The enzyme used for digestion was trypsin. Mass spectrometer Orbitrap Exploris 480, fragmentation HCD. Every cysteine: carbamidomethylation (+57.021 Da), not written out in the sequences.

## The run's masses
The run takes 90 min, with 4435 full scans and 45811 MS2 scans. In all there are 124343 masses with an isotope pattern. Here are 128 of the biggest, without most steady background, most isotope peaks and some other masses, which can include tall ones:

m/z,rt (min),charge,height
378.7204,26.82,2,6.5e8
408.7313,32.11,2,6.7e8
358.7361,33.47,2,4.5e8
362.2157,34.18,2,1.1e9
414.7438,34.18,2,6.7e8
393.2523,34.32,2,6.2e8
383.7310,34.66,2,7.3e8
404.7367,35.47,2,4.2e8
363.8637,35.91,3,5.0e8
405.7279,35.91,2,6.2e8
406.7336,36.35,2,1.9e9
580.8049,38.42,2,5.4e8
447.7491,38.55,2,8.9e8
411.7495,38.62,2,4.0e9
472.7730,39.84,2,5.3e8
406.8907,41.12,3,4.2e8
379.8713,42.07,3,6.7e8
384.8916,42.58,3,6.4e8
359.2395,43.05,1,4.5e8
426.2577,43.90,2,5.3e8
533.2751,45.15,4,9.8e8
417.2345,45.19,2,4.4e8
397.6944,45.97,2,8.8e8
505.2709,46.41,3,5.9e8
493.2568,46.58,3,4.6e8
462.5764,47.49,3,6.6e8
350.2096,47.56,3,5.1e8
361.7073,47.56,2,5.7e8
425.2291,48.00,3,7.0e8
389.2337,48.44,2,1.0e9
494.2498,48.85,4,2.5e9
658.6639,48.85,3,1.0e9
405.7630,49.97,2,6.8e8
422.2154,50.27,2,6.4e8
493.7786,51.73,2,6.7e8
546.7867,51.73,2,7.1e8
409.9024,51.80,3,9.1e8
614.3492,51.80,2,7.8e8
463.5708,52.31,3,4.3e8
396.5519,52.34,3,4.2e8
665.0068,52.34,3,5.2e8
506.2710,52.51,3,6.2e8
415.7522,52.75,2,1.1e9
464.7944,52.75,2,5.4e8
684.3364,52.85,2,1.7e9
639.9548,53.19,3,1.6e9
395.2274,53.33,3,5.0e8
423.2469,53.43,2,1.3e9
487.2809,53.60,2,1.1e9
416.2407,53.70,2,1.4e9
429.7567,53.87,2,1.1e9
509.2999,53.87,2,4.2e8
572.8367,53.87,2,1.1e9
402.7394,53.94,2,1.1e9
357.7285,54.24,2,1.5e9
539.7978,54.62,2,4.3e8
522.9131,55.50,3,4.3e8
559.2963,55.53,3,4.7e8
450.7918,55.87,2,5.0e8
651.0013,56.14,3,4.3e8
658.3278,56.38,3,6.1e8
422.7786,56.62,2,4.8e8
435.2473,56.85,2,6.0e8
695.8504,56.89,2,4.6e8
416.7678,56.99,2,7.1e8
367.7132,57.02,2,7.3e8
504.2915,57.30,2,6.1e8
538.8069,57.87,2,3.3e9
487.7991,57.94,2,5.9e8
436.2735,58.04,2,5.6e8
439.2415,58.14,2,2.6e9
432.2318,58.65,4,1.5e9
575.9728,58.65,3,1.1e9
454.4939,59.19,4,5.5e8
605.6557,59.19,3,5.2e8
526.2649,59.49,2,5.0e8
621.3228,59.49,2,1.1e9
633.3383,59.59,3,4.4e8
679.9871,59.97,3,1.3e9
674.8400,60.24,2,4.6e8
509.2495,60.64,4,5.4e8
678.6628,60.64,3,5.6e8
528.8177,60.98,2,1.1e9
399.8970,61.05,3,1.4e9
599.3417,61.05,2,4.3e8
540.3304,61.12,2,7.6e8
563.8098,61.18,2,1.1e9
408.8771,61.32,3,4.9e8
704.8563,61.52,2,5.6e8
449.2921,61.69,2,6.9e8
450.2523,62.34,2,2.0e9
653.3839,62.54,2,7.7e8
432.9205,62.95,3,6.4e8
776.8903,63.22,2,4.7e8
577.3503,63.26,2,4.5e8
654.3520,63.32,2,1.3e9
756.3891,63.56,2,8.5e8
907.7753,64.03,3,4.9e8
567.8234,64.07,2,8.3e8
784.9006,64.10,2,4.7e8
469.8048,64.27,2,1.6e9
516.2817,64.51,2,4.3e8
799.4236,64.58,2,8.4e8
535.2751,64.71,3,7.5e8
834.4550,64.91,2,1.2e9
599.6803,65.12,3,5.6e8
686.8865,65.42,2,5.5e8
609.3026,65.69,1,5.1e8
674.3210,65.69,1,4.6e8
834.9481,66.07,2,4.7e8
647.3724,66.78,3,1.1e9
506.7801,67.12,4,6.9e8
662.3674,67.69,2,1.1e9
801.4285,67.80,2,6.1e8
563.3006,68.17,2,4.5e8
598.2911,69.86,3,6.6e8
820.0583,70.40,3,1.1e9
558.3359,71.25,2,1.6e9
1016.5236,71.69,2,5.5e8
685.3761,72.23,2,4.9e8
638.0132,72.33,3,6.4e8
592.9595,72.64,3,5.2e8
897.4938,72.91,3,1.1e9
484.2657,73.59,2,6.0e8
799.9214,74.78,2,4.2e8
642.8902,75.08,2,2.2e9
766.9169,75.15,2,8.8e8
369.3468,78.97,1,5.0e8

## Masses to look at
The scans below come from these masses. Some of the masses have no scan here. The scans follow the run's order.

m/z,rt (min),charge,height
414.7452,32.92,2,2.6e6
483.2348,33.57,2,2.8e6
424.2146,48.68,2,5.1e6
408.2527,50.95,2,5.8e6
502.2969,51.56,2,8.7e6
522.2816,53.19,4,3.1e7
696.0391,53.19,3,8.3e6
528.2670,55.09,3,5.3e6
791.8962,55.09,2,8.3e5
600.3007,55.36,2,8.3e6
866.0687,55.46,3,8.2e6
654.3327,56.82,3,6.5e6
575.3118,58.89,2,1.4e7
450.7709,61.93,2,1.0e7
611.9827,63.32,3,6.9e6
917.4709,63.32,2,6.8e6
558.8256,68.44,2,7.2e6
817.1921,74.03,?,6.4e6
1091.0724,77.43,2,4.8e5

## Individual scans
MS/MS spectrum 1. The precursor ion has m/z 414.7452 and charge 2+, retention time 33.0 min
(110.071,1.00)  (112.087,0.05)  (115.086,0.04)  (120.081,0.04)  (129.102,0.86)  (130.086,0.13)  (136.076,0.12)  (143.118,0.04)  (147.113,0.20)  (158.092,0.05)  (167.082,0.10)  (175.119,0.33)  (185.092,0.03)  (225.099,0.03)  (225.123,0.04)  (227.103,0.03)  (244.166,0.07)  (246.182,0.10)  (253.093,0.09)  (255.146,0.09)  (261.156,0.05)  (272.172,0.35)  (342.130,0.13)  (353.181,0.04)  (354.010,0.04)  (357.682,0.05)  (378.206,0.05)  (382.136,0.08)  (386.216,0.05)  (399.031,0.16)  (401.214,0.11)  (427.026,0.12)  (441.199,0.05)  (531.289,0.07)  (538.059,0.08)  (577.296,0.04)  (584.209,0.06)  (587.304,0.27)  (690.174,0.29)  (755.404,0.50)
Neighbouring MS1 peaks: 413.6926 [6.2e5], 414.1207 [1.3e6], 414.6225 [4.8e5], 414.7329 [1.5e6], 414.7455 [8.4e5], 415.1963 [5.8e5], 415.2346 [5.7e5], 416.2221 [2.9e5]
Ion assignments: [(147.11, "y1+ +K"), (246.18, "y2+ +V"), (587.30, "y5+ +PED"), (129.10, "y1-H2O+"), (130.09, "y1-NH3+")]
Best hit: LKPEDVK
Posterior probability: 50%

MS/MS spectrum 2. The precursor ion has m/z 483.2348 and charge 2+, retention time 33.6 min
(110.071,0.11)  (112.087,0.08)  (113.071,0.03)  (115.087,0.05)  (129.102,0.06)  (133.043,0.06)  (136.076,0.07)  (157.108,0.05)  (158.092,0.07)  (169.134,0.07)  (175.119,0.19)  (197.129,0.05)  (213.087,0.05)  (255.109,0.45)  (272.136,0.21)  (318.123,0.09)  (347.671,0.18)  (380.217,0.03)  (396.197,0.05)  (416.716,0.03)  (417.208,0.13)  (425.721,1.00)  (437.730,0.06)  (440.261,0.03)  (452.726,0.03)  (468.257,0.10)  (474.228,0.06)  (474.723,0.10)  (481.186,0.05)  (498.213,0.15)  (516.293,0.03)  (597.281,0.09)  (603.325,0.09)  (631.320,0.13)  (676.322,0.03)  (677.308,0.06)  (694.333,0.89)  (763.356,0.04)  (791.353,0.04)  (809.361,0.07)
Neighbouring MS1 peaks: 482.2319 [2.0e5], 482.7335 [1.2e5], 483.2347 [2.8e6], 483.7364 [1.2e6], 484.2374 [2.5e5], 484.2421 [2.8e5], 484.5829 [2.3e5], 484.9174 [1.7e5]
Ion assignments: [(175.12, "y1+ +R"), (498.21, "y3+ +YC"), (597.28, "y4+ +V"), (694.33, "y5+ +P"), (347.67, "y5++"), (425.72, "y6++ +R"), (272.14, "b2+ +DR"), (468.26, "b4+ +PV"), (631.32, "b5+ +Y"), (791.35, "b6+ +C"), (157.11, "y1-H2O+"), (158.09, "y1-NH3+"), (318.12, "y2-NH3+"), (481.19, "y3-NH3+"), (677.31, "y5-NH3+"), (417.21, "y6-NH3++"), (255.11, "b2-NH3+"), (440.26, "a4+"), (603.33, "a5+"), (763.36, "a6+"), (474.23, "precursor-H2O++"), (474.72, "precursor-NH3++"), (169.13, "internal PV-CO"), (197.13, "internal PV"), (516.29, "internal RPVY"), (112.09, "immonium R-NH3"), (133.04, "immonium C(cam)"), (136.08, "immonium Y")]
Best hit: DRPVYCR
Posterior probability: 99%

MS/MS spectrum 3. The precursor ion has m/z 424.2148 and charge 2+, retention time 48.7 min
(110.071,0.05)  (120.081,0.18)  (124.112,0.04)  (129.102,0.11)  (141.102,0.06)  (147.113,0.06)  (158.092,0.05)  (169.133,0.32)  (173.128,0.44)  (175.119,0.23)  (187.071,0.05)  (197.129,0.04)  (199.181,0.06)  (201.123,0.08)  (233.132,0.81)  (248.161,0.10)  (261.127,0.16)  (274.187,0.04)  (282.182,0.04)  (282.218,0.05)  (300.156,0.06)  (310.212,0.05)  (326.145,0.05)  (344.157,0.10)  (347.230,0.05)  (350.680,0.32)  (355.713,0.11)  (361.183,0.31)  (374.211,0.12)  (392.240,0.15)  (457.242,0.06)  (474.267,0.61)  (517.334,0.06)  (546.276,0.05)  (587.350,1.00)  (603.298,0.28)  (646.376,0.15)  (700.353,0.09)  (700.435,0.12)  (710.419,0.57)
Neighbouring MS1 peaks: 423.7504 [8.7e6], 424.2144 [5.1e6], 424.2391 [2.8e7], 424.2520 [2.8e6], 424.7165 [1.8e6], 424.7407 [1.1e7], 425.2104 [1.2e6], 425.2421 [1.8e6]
Ion assignments: [(175.12, "y1+ +R"), (546.28, "y4+ +AHY"), (603.30, "y5+ +G"), (700.35, "y6+ +P"), (350.68, "y6++"), (158.09, "y1-NH3+"), (110.07, "immonium H"), (120.08, "immonium F")]
Best hit: FPGAHYR
Posterior probability: 98%

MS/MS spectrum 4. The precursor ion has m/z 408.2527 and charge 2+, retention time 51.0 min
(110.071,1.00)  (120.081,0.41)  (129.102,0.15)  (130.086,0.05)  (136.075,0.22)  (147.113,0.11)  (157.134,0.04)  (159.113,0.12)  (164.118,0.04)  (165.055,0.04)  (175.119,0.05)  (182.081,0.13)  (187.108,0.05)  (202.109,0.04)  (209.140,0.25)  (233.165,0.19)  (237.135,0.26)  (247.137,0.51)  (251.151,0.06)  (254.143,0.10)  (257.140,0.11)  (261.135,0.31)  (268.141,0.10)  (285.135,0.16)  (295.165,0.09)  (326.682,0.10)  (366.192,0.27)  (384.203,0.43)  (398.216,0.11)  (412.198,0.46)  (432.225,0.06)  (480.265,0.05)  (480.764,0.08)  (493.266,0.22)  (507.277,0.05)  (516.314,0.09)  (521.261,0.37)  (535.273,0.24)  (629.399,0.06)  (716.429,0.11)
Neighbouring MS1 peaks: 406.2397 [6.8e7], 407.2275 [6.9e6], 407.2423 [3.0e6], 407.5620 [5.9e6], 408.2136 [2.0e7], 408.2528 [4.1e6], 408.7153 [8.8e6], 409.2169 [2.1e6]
Ion assignments: [(147.11, "y1+ +K"), (516.31, "y5+"), (629.40, "y6+ +I"), (716.43, "y7+ +S"), (187.11, "b2+ +VS"), (129.10, "y1-H2O+"), (130.09, "y1-NH3+"), (159.11, "a2+")]
Best hit: VSIANALK
Posterior probability: 90%

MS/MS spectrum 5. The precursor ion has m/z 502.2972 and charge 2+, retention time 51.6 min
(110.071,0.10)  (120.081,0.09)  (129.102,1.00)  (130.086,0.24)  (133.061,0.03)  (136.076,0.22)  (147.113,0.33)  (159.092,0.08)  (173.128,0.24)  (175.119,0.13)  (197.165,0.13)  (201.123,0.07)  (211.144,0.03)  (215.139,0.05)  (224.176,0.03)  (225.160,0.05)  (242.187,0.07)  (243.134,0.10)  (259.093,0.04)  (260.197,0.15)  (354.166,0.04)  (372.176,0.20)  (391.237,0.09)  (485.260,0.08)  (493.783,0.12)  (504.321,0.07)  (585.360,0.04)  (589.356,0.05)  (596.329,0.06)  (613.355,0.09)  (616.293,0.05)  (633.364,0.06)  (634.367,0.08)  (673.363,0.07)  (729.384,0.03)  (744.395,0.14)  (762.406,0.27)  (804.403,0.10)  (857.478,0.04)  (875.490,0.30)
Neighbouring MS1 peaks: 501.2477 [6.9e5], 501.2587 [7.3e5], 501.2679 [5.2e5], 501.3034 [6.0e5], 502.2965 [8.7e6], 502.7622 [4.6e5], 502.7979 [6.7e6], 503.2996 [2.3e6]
Ion assignments: [(147.11, "y1+ +K"), (260.20, "y2+ +L"), (391.24, "y3+ +M"), (504.32, "y4+ +L"), (633.36, "y5+ +E"), (762.41, "y6+ +E"), (875.49, "y7+ +L"), (242.19, "b2+ +KL"), (613.36, "b5+ +EEL"), (744.40, "b6+ +M"), (857.48, "b7+ +L"), (129.10, "y1-H2O+"), (130.09, "y1-NH3+"), (224.18, "b2-H2O+"), (225.16, "b2-NH3+"), (596.33, "b5-NH3+"), (585.36, "a5+"), (493.78, "precursor-NH3++"), (215.14, "internal LE-CO"), (243.13, "internal LE"), (259.09, "internal EE"), (354.17, "internal LEE-H2O"), (372.18, "internal LEE"), (485.26, "internal LEEL")]
Best hit: KLEELMLK
Posterior probability: 99%

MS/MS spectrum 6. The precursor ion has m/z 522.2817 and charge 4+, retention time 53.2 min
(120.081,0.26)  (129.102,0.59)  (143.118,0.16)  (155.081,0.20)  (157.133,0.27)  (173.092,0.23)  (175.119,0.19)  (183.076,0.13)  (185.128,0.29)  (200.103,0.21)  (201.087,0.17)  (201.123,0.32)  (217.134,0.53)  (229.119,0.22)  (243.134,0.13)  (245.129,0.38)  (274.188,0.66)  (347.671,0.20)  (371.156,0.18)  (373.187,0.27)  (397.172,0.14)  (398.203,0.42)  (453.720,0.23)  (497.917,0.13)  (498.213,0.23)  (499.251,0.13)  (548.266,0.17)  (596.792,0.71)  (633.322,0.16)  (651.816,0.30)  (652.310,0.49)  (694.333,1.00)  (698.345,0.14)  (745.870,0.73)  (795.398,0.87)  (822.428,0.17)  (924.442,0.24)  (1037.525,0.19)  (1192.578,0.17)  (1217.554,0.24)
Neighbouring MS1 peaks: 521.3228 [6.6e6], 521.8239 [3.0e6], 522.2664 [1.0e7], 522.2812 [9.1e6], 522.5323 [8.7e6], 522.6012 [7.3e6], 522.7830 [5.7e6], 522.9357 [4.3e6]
Ion assignments: [(175.12, "y1+ +R"), (274.19, "y2+ +V"), (745.87, "y13++"), (185.13, "b2+ +IA"), (157.13, "a2+")]
Best hit: IAVGAAIPEGRPDHAEIDVR
Posterior probability: 60%

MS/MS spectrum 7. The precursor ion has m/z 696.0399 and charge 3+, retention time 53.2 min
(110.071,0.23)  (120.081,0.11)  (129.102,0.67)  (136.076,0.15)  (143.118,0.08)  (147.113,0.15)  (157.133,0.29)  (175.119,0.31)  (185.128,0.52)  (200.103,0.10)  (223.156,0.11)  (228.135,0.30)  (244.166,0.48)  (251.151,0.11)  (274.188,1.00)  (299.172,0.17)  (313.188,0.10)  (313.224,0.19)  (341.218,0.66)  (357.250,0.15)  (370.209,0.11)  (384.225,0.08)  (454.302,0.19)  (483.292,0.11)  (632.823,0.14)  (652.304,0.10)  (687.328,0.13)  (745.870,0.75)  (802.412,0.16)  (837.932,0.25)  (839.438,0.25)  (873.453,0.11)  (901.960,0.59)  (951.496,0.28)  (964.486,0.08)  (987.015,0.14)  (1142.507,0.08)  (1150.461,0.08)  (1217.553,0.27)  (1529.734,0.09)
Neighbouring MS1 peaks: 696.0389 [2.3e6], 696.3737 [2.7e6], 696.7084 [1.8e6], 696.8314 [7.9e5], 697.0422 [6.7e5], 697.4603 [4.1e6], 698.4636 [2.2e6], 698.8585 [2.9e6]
Ion assignments: [(175.12, "y1+ +R"), (274.19, "y2+ +V"), (839.44, "y7+"), (632.82, "y11++"), (745.87, "y13++ +PE"), (802.41, "y14++ +I"), (837.93, "y15++ +A"), (873.45, "y16++ +A"), (901.96, "y17++ +G"), (951.50, "y18++ +V"), (987.02, "y19++ +A"), (185.13, "b2+ +IA"), (341.22, "b4+ +VG"), (483.29, "b6+ +AA"), (157.13, "a2+"), (313.22, "a4+"), (200.10, "internal GAA"), (228.14, "internal AVG"), (299.17, "internal AVGA"), (313.19, "internal GAAI"), (652.30, "internal PEGRPD"), (110.07, "immonium H")]
Best hit: IAVGAAIPEGRPDHAEIDVR
Posterior probability: 99%

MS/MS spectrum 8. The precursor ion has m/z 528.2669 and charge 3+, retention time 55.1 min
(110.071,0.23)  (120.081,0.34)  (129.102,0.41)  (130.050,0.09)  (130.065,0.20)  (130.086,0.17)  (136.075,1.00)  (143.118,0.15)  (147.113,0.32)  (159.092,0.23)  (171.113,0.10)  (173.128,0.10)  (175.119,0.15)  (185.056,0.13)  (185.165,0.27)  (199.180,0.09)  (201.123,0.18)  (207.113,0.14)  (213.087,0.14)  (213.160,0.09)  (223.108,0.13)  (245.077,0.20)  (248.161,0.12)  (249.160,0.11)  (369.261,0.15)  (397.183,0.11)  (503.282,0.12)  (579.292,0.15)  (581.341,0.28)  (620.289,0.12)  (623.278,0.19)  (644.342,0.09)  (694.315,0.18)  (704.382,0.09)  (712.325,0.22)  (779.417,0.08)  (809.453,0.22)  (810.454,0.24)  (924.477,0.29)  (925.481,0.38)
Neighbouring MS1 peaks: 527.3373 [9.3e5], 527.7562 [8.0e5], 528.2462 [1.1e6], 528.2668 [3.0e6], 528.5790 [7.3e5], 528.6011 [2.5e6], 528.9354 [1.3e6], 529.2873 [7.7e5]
Ion assignments: [(147.11, "y1+ +K"), (248.16, "y2+ +T"), (704.38, "y6+"), (579.29, "b5+"), (129.10, "y1-H2O+"), (130.09, "y1-NH3+"), (201.12, "a2+"), (110.07, "immonium H"), (159.09, "immonium W")]
Best hit: EVHVNWNDEVLTK
Posterior probability: 90%

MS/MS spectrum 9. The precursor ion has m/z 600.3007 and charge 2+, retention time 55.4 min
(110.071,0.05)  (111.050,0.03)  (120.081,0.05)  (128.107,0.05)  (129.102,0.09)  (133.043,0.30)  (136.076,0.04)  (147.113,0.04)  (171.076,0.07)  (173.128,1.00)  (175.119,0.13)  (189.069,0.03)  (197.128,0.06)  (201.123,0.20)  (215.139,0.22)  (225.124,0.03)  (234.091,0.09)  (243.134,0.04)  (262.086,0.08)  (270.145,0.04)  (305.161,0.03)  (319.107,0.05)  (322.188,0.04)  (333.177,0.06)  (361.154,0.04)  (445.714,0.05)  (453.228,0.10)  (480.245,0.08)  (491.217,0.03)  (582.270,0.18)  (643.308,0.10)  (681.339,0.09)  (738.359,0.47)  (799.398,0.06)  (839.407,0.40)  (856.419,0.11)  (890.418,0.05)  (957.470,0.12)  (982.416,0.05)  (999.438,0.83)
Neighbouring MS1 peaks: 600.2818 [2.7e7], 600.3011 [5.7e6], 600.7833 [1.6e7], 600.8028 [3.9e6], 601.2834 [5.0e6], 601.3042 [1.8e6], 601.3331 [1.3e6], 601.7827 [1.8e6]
Ion assignments: [(147.11, "y1+ +K"), (333.18, "y3+ +GE"), (480.25, "y4+ +F"), (643.31, "y5+ +Y"), (799.40, "y7+ +GV"), (856.42, "y8+ +G"), (957.47, "y9+ +T"), (243.13, "b2+ +EL"), (129.10, "y1-H2O+"), (225.12, "b2-H2O+"), (215.14, "a2+"), (120.08, "immonium F"), (136.08, "immonium Y")]
Best hit: ELTGGVYFGEK
Posterior probability: 99%
Another precursor seems to contribute: TVCTGVEMFR, charge 2, m/z 600.28; its peaks: y1+ 175.12, b2+ 201.12, y2+ 322.19, b3+ 361.15, y3+ 453.23, y4+ 582.27, y5+ 681.34, y6+ 738.36, y7+ 839.41, y8+ 999.44

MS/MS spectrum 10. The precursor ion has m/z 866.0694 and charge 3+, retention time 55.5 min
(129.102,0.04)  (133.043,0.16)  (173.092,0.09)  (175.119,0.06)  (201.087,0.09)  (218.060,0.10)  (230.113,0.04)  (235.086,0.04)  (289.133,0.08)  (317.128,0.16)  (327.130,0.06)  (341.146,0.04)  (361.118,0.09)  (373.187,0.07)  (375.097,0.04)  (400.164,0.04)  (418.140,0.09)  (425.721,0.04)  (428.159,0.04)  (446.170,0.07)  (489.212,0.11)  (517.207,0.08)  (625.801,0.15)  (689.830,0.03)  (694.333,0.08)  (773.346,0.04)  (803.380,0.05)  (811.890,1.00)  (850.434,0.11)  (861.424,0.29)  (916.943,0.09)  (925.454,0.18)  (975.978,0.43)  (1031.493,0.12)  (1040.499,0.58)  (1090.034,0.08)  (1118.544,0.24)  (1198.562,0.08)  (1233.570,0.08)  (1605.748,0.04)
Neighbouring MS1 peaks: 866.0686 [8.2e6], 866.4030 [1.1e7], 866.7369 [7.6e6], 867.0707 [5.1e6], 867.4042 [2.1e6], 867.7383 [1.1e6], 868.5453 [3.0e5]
Compared with scan 2, this peptide measures about 1630.73 Da heavier. Recurring here: that scan's y1+, y5+ and y6++.
Ion assignments: [(175.12, "y1+ +R"), (694.33, "y5+"), (850.43, "y6+ +R"), (425.72, "y6++"), (625.80, "y10++"), (689.83, "y11++ +Q"), (811.89, "y13++ +PF"), (861.42, "y14++ +V"), (925.45, "y15++ +Q"), (975.98, "y16++ +T"), (1040.50, "y17++ +E"), (1090.03, "y18++ +V"), (1118.54, "y19++ +G"), (1198.56, "y20++ +C"), (201.09, "b2+ +AE"), (361.12, "b3+ +C"), (418.14, "b4+ +G"), (517.21, "b5+ +V"), (1233.57, "y10-NH3+"), (1605.75, "y13-NH3+"), (803.38, "y13-NH3++"), (916.94, "y15-NH3++"), (1031.49, "y17-H2O++"), (173.09, "a2+"), (489.21, "a5+"), (218.06, "internal CG"), (230.11, "internal TQ"), (317.13, "internal CGV"), (373.19, "internal PFQ"), (446.17, "internal ECGV"), (133.04, "immonium C(cam)")]
Best hit: AECGVETQVPFQPTSDRPVYCR
Posterior probability: 99%

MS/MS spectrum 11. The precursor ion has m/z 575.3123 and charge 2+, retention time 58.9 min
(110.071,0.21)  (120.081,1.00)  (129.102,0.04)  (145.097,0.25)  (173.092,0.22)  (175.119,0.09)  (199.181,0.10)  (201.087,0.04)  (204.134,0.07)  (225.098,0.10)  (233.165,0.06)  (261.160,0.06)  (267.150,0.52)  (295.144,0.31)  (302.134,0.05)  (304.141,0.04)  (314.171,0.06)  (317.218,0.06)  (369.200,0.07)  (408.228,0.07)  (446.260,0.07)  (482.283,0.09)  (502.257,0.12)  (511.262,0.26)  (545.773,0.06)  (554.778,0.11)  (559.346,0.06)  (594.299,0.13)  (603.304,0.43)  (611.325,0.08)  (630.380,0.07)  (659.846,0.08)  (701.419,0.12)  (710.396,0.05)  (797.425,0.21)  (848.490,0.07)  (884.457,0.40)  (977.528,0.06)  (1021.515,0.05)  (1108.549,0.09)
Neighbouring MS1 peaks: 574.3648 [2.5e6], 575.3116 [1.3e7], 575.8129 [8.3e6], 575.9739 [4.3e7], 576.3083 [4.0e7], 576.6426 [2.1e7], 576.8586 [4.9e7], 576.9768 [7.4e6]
Ion assignments: [(204.13, "y2+ +GK"), (317.22, "y3+ +I"), (446.26, "y4+ +E"), (559.35, "y5+ +I"), (630.38, "y6+ +A"), (701.42, "y7+ +A"), (848.49, "y8+ +F"), (977.53, "y9+ +E"), (173.09, "b2+ +TA"), (302.13, "b3+ +E"), (129.10, "y1-H2O+"), (145.10, "a2+"), (314.17, "internal AIE"), (120.08, "immonium F")]
Best hit: TAEFAAIEIGK
Posterior probability: 99%

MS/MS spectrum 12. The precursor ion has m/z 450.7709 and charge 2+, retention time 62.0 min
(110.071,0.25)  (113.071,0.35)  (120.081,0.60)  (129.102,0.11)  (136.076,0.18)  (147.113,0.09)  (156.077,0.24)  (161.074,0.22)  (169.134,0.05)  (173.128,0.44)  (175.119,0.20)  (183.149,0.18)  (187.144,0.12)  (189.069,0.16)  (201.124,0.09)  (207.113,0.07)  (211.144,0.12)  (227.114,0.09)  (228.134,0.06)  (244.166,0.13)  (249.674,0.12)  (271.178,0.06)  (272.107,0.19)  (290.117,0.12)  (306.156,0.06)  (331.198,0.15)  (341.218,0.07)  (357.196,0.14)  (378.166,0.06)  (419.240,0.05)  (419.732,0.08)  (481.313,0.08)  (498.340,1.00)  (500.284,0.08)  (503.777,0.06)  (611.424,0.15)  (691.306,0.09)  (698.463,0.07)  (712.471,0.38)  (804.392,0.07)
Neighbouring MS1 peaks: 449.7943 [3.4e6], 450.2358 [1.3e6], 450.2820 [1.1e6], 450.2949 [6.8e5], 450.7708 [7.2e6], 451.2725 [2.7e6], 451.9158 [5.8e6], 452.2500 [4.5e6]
Ion assignments: [(175.12, "y1+ +R"), (498.34, "y4+ +PII"), (249.67, "y4++"), (611.42, "y5+ +L"), (712.47, "y6+ +T"), (189.07, "b2+ +GM"), (290.12, "b3+ +T"), (271.18, "y2-NH3+"), (481.31, "y4-NH3+"), (272.11, "b3-H2O+"), (161.07, "a2+")]
Best hit: GMTLPIIR
Posterior probability: 98%

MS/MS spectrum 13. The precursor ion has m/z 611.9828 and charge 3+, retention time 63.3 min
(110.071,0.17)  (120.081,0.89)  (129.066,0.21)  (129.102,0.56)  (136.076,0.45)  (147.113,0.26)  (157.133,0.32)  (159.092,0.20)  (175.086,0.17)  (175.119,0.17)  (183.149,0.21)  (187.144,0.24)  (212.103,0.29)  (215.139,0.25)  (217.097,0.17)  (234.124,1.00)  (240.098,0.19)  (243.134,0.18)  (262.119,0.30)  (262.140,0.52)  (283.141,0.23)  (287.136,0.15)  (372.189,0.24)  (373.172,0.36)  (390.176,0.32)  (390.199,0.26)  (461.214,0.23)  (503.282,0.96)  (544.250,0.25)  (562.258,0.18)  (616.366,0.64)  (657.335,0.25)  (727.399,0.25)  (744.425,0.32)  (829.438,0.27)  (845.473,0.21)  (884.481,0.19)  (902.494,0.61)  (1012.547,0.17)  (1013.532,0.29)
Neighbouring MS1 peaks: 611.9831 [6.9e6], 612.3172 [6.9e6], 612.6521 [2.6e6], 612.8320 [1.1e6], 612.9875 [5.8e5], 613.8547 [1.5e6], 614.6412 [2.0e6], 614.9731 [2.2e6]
Ion assignments: [(147.11, "y1+ +K"), (262.14, "y2+ +D"), (390.20, "y3+ +Q"), (503.28, "y4+ +L"), (616.37, "y5+ +I"), (744.43, "y6+ +Q"), (845.47, "y7+ +T"), (902.49, "y8+ +G"), (262.12, "b2+ +NF"), (390.18, "b3+ +Q"), (461.21, "b4+ +A"), (562.26, "b5+ +T"), (129.10, "y1-H2O+"), (372.19, "y3-H2O+"), (373.17, "y3-NH3+"), (727.40, "y6-NH3+"), (884.48, "y8-H2O+"), (1012.55, "y9-H2O+"), (1013.53, "y9-NH3+"), (544.25, "b5-H2O+"), (657.34, "b6-H2O+"), (234.12, "a2+"), (187.14, "internal TL-CO"), (215.14, "internal TL"), (243.13, "internal LE"), (287.14, "internal QGT"), (120.08, "immonium F")]
Best hit: NFQATLEQGTQILQDK
Posterior probability: 99%

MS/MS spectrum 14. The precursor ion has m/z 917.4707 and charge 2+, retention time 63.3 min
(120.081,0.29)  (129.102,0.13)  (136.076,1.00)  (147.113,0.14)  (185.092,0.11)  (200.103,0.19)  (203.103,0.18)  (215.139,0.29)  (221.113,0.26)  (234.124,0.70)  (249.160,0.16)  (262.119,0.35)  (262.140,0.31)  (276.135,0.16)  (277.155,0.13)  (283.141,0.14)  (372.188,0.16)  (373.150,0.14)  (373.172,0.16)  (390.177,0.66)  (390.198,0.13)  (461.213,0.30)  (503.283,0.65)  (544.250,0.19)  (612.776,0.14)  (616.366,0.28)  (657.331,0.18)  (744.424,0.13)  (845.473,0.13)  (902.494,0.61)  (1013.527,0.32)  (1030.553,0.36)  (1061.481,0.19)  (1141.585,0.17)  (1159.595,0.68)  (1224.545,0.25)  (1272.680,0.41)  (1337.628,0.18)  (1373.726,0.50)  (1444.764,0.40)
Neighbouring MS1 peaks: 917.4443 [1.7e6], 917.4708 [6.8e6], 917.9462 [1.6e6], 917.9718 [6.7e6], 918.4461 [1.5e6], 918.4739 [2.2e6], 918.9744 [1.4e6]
Same neutral mass as scan 13, at another charge and at about the same time. The peaks in common include scan 13's y1+, y2+, y3+, y4+, y5+, y6+, y7+ and y8+.
Ion assignments: [(147.11, "y1+ +K"), (262.14, "y2+ +D"), (390.20, "y3+ +Q"), (503.28, "y4+ +L"), (616.37, "y5+ +I"), (744.42, "y6+ +Q"), (845.47, "y7+ +T"), (902.49, "y8+ +G"), (1030.55, "y9+ +Q"), (1159.60, "y10+ +E"), (1272.68, "y11+ +L"), (1373.73, "y12+ +T"), (262.12, "b2+ +NF"), (390.18, "b3+ +Q"), (461.21, "b4+ +A"), (129.10, "y1-H2O+"), (372.19, "y3-H2O+"), (373.17, "y3-NH3+"), (1013.53, "y9-NH3+"), (1141.59, "y10-H2O+"), (373.15, "b3-NH3+"), (544.25, "b5-H2O+"), (657.33, "b6-H2O+"), (234.12, "a2+"), (200.10, "internal QA"), (215.14, "internal TL"), (276.14, "internal FQ"), (120.08, "immonium F")]
Best hit: NFQATLEQGTQILQDK
Posterior probability: 99%

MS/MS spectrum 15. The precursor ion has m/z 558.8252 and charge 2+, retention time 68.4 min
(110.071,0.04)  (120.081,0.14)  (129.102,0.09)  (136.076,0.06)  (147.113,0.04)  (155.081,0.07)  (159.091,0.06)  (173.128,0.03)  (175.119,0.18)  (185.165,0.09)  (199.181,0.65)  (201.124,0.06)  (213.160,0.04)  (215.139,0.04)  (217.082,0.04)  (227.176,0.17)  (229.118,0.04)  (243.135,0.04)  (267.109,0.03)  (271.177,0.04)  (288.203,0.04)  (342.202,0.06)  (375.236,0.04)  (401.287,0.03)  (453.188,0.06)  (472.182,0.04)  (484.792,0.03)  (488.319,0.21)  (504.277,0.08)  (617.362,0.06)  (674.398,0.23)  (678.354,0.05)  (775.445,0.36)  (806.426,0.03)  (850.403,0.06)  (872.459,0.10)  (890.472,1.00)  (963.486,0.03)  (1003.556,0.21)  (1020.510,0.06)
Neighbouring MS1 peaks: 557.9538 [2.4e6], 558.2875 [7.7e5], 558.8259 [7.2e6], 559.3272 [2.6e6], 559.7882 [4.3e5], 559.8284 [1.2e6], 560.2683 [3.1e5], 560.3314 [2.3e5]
Ion assignments: [(175.12, "y1+ +R"), (288.20, "y2+ +I"), (401.29, "y3+ +L"), (488.32, "y4+ +S"), (674.40, "y5+ +W"), (775.45, "y6+ +T"), (890.47, "y7+ +D"), (1003.56, "y8+ +L"), (227.18, "b2+ +LL"), (342.20, "b3+ +D"), (271.18, "y2-NH3+"), (872.46, "y7-H2O+"), (199.18, "a2+"), (173.13, "internal SL-CO"), (201.12, "internal SL"), (217.08, "internal DT"), (229.12, "internal LD"), (159.09, "immonium W")]
Best hit: LLDTWSLIR
Posterior probability: 99%
Another precursor seems to contribute: EHWLVAEGMLESLR, charge 3, m/z 557.29; its peaks: b2+ 267.11, y3+ 375.24, b3+ 453.19, y4+ 504.28, y5+ 617.36

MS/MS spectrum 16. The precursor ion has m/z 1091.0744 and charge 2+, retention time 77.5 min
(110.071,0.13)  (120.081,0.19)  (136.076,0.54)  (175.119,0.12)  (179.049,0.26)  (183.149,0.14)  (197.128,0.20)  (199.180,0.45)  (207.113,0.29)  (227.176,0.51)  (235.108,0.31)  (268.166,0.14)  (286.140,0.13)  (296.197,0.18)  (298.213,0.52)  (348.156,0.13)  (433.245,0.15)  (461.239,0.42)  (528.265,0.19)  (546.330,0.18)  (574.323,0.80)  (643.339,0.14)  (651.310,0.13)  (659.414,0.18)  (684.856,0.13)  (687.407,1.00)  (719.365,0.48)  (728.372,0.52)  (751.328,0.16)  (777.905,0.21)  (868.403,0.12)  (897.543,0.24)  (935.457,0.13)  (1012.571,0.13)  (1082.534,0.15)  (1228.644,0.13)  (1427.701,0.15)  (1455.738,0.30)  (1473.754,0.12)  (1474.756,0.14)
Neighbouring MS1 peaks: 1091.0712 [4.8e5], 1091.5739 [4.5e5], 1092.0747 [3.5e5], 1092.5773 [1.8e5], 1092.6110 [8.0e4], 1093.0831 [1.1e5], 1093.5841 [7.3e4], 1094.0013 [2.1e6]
Ion assignments: [(461.24, "b4+"), (574.32, "b5+ +I"), (687.41, "b6+ +L"), (897.54, "b8+ +PI"), (1012.57, "b9+ +D"), (1228.64, "b11+ +TD"), (1473.75, "b14+ +GTS"), (1455.74, "b14-H2O+"), (183.15, "a2+"), (433.25, "a4+"), (546.33, "a5+"), (659.41, "a6+"), (348.16, "internal PSY"), (136.08, "immonium Y"), (1474.76, "b14+ 13C")]
Best hit: IPSYILPIDTDGTSVLTAYAA
Posterior probability: 85%

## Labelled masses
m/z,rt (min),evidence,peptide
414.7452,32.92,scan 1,LKPEDVK (uncertain)
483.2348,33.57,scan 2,DRPVYCR
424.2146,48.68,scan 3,FPGAHYR
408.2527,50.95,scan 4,VSIANALK
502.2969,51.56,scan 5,KLEELMLK
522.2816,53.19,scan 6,IAVGAAIPEGRPDHAEIDVR (uncertain)
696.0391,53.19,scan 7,IAVGAAIPEGRPDHAEIDVR
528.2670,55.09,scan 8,EVHVNWNDEVLTK
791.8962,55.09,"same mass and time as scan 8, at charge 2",EVHVNWNDEVLTK
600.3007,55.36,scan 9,ELTGGVYFGEK
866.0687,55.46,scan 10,AECGVETQVPFQPTSDRPVYCR
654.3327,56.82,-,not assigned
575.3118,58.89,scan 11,TAEFAAIEIGK
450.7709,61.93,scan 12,GMTLPIIR
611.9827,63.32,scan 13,NFQATLEQGTQILQDK
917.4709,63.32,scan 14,NFQATLEQGTQILQDK
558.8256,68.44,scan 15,LLDTWSLIR
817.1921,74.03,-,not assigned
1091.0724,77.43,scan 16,IPSYILPIDTDGTSVLTAYAA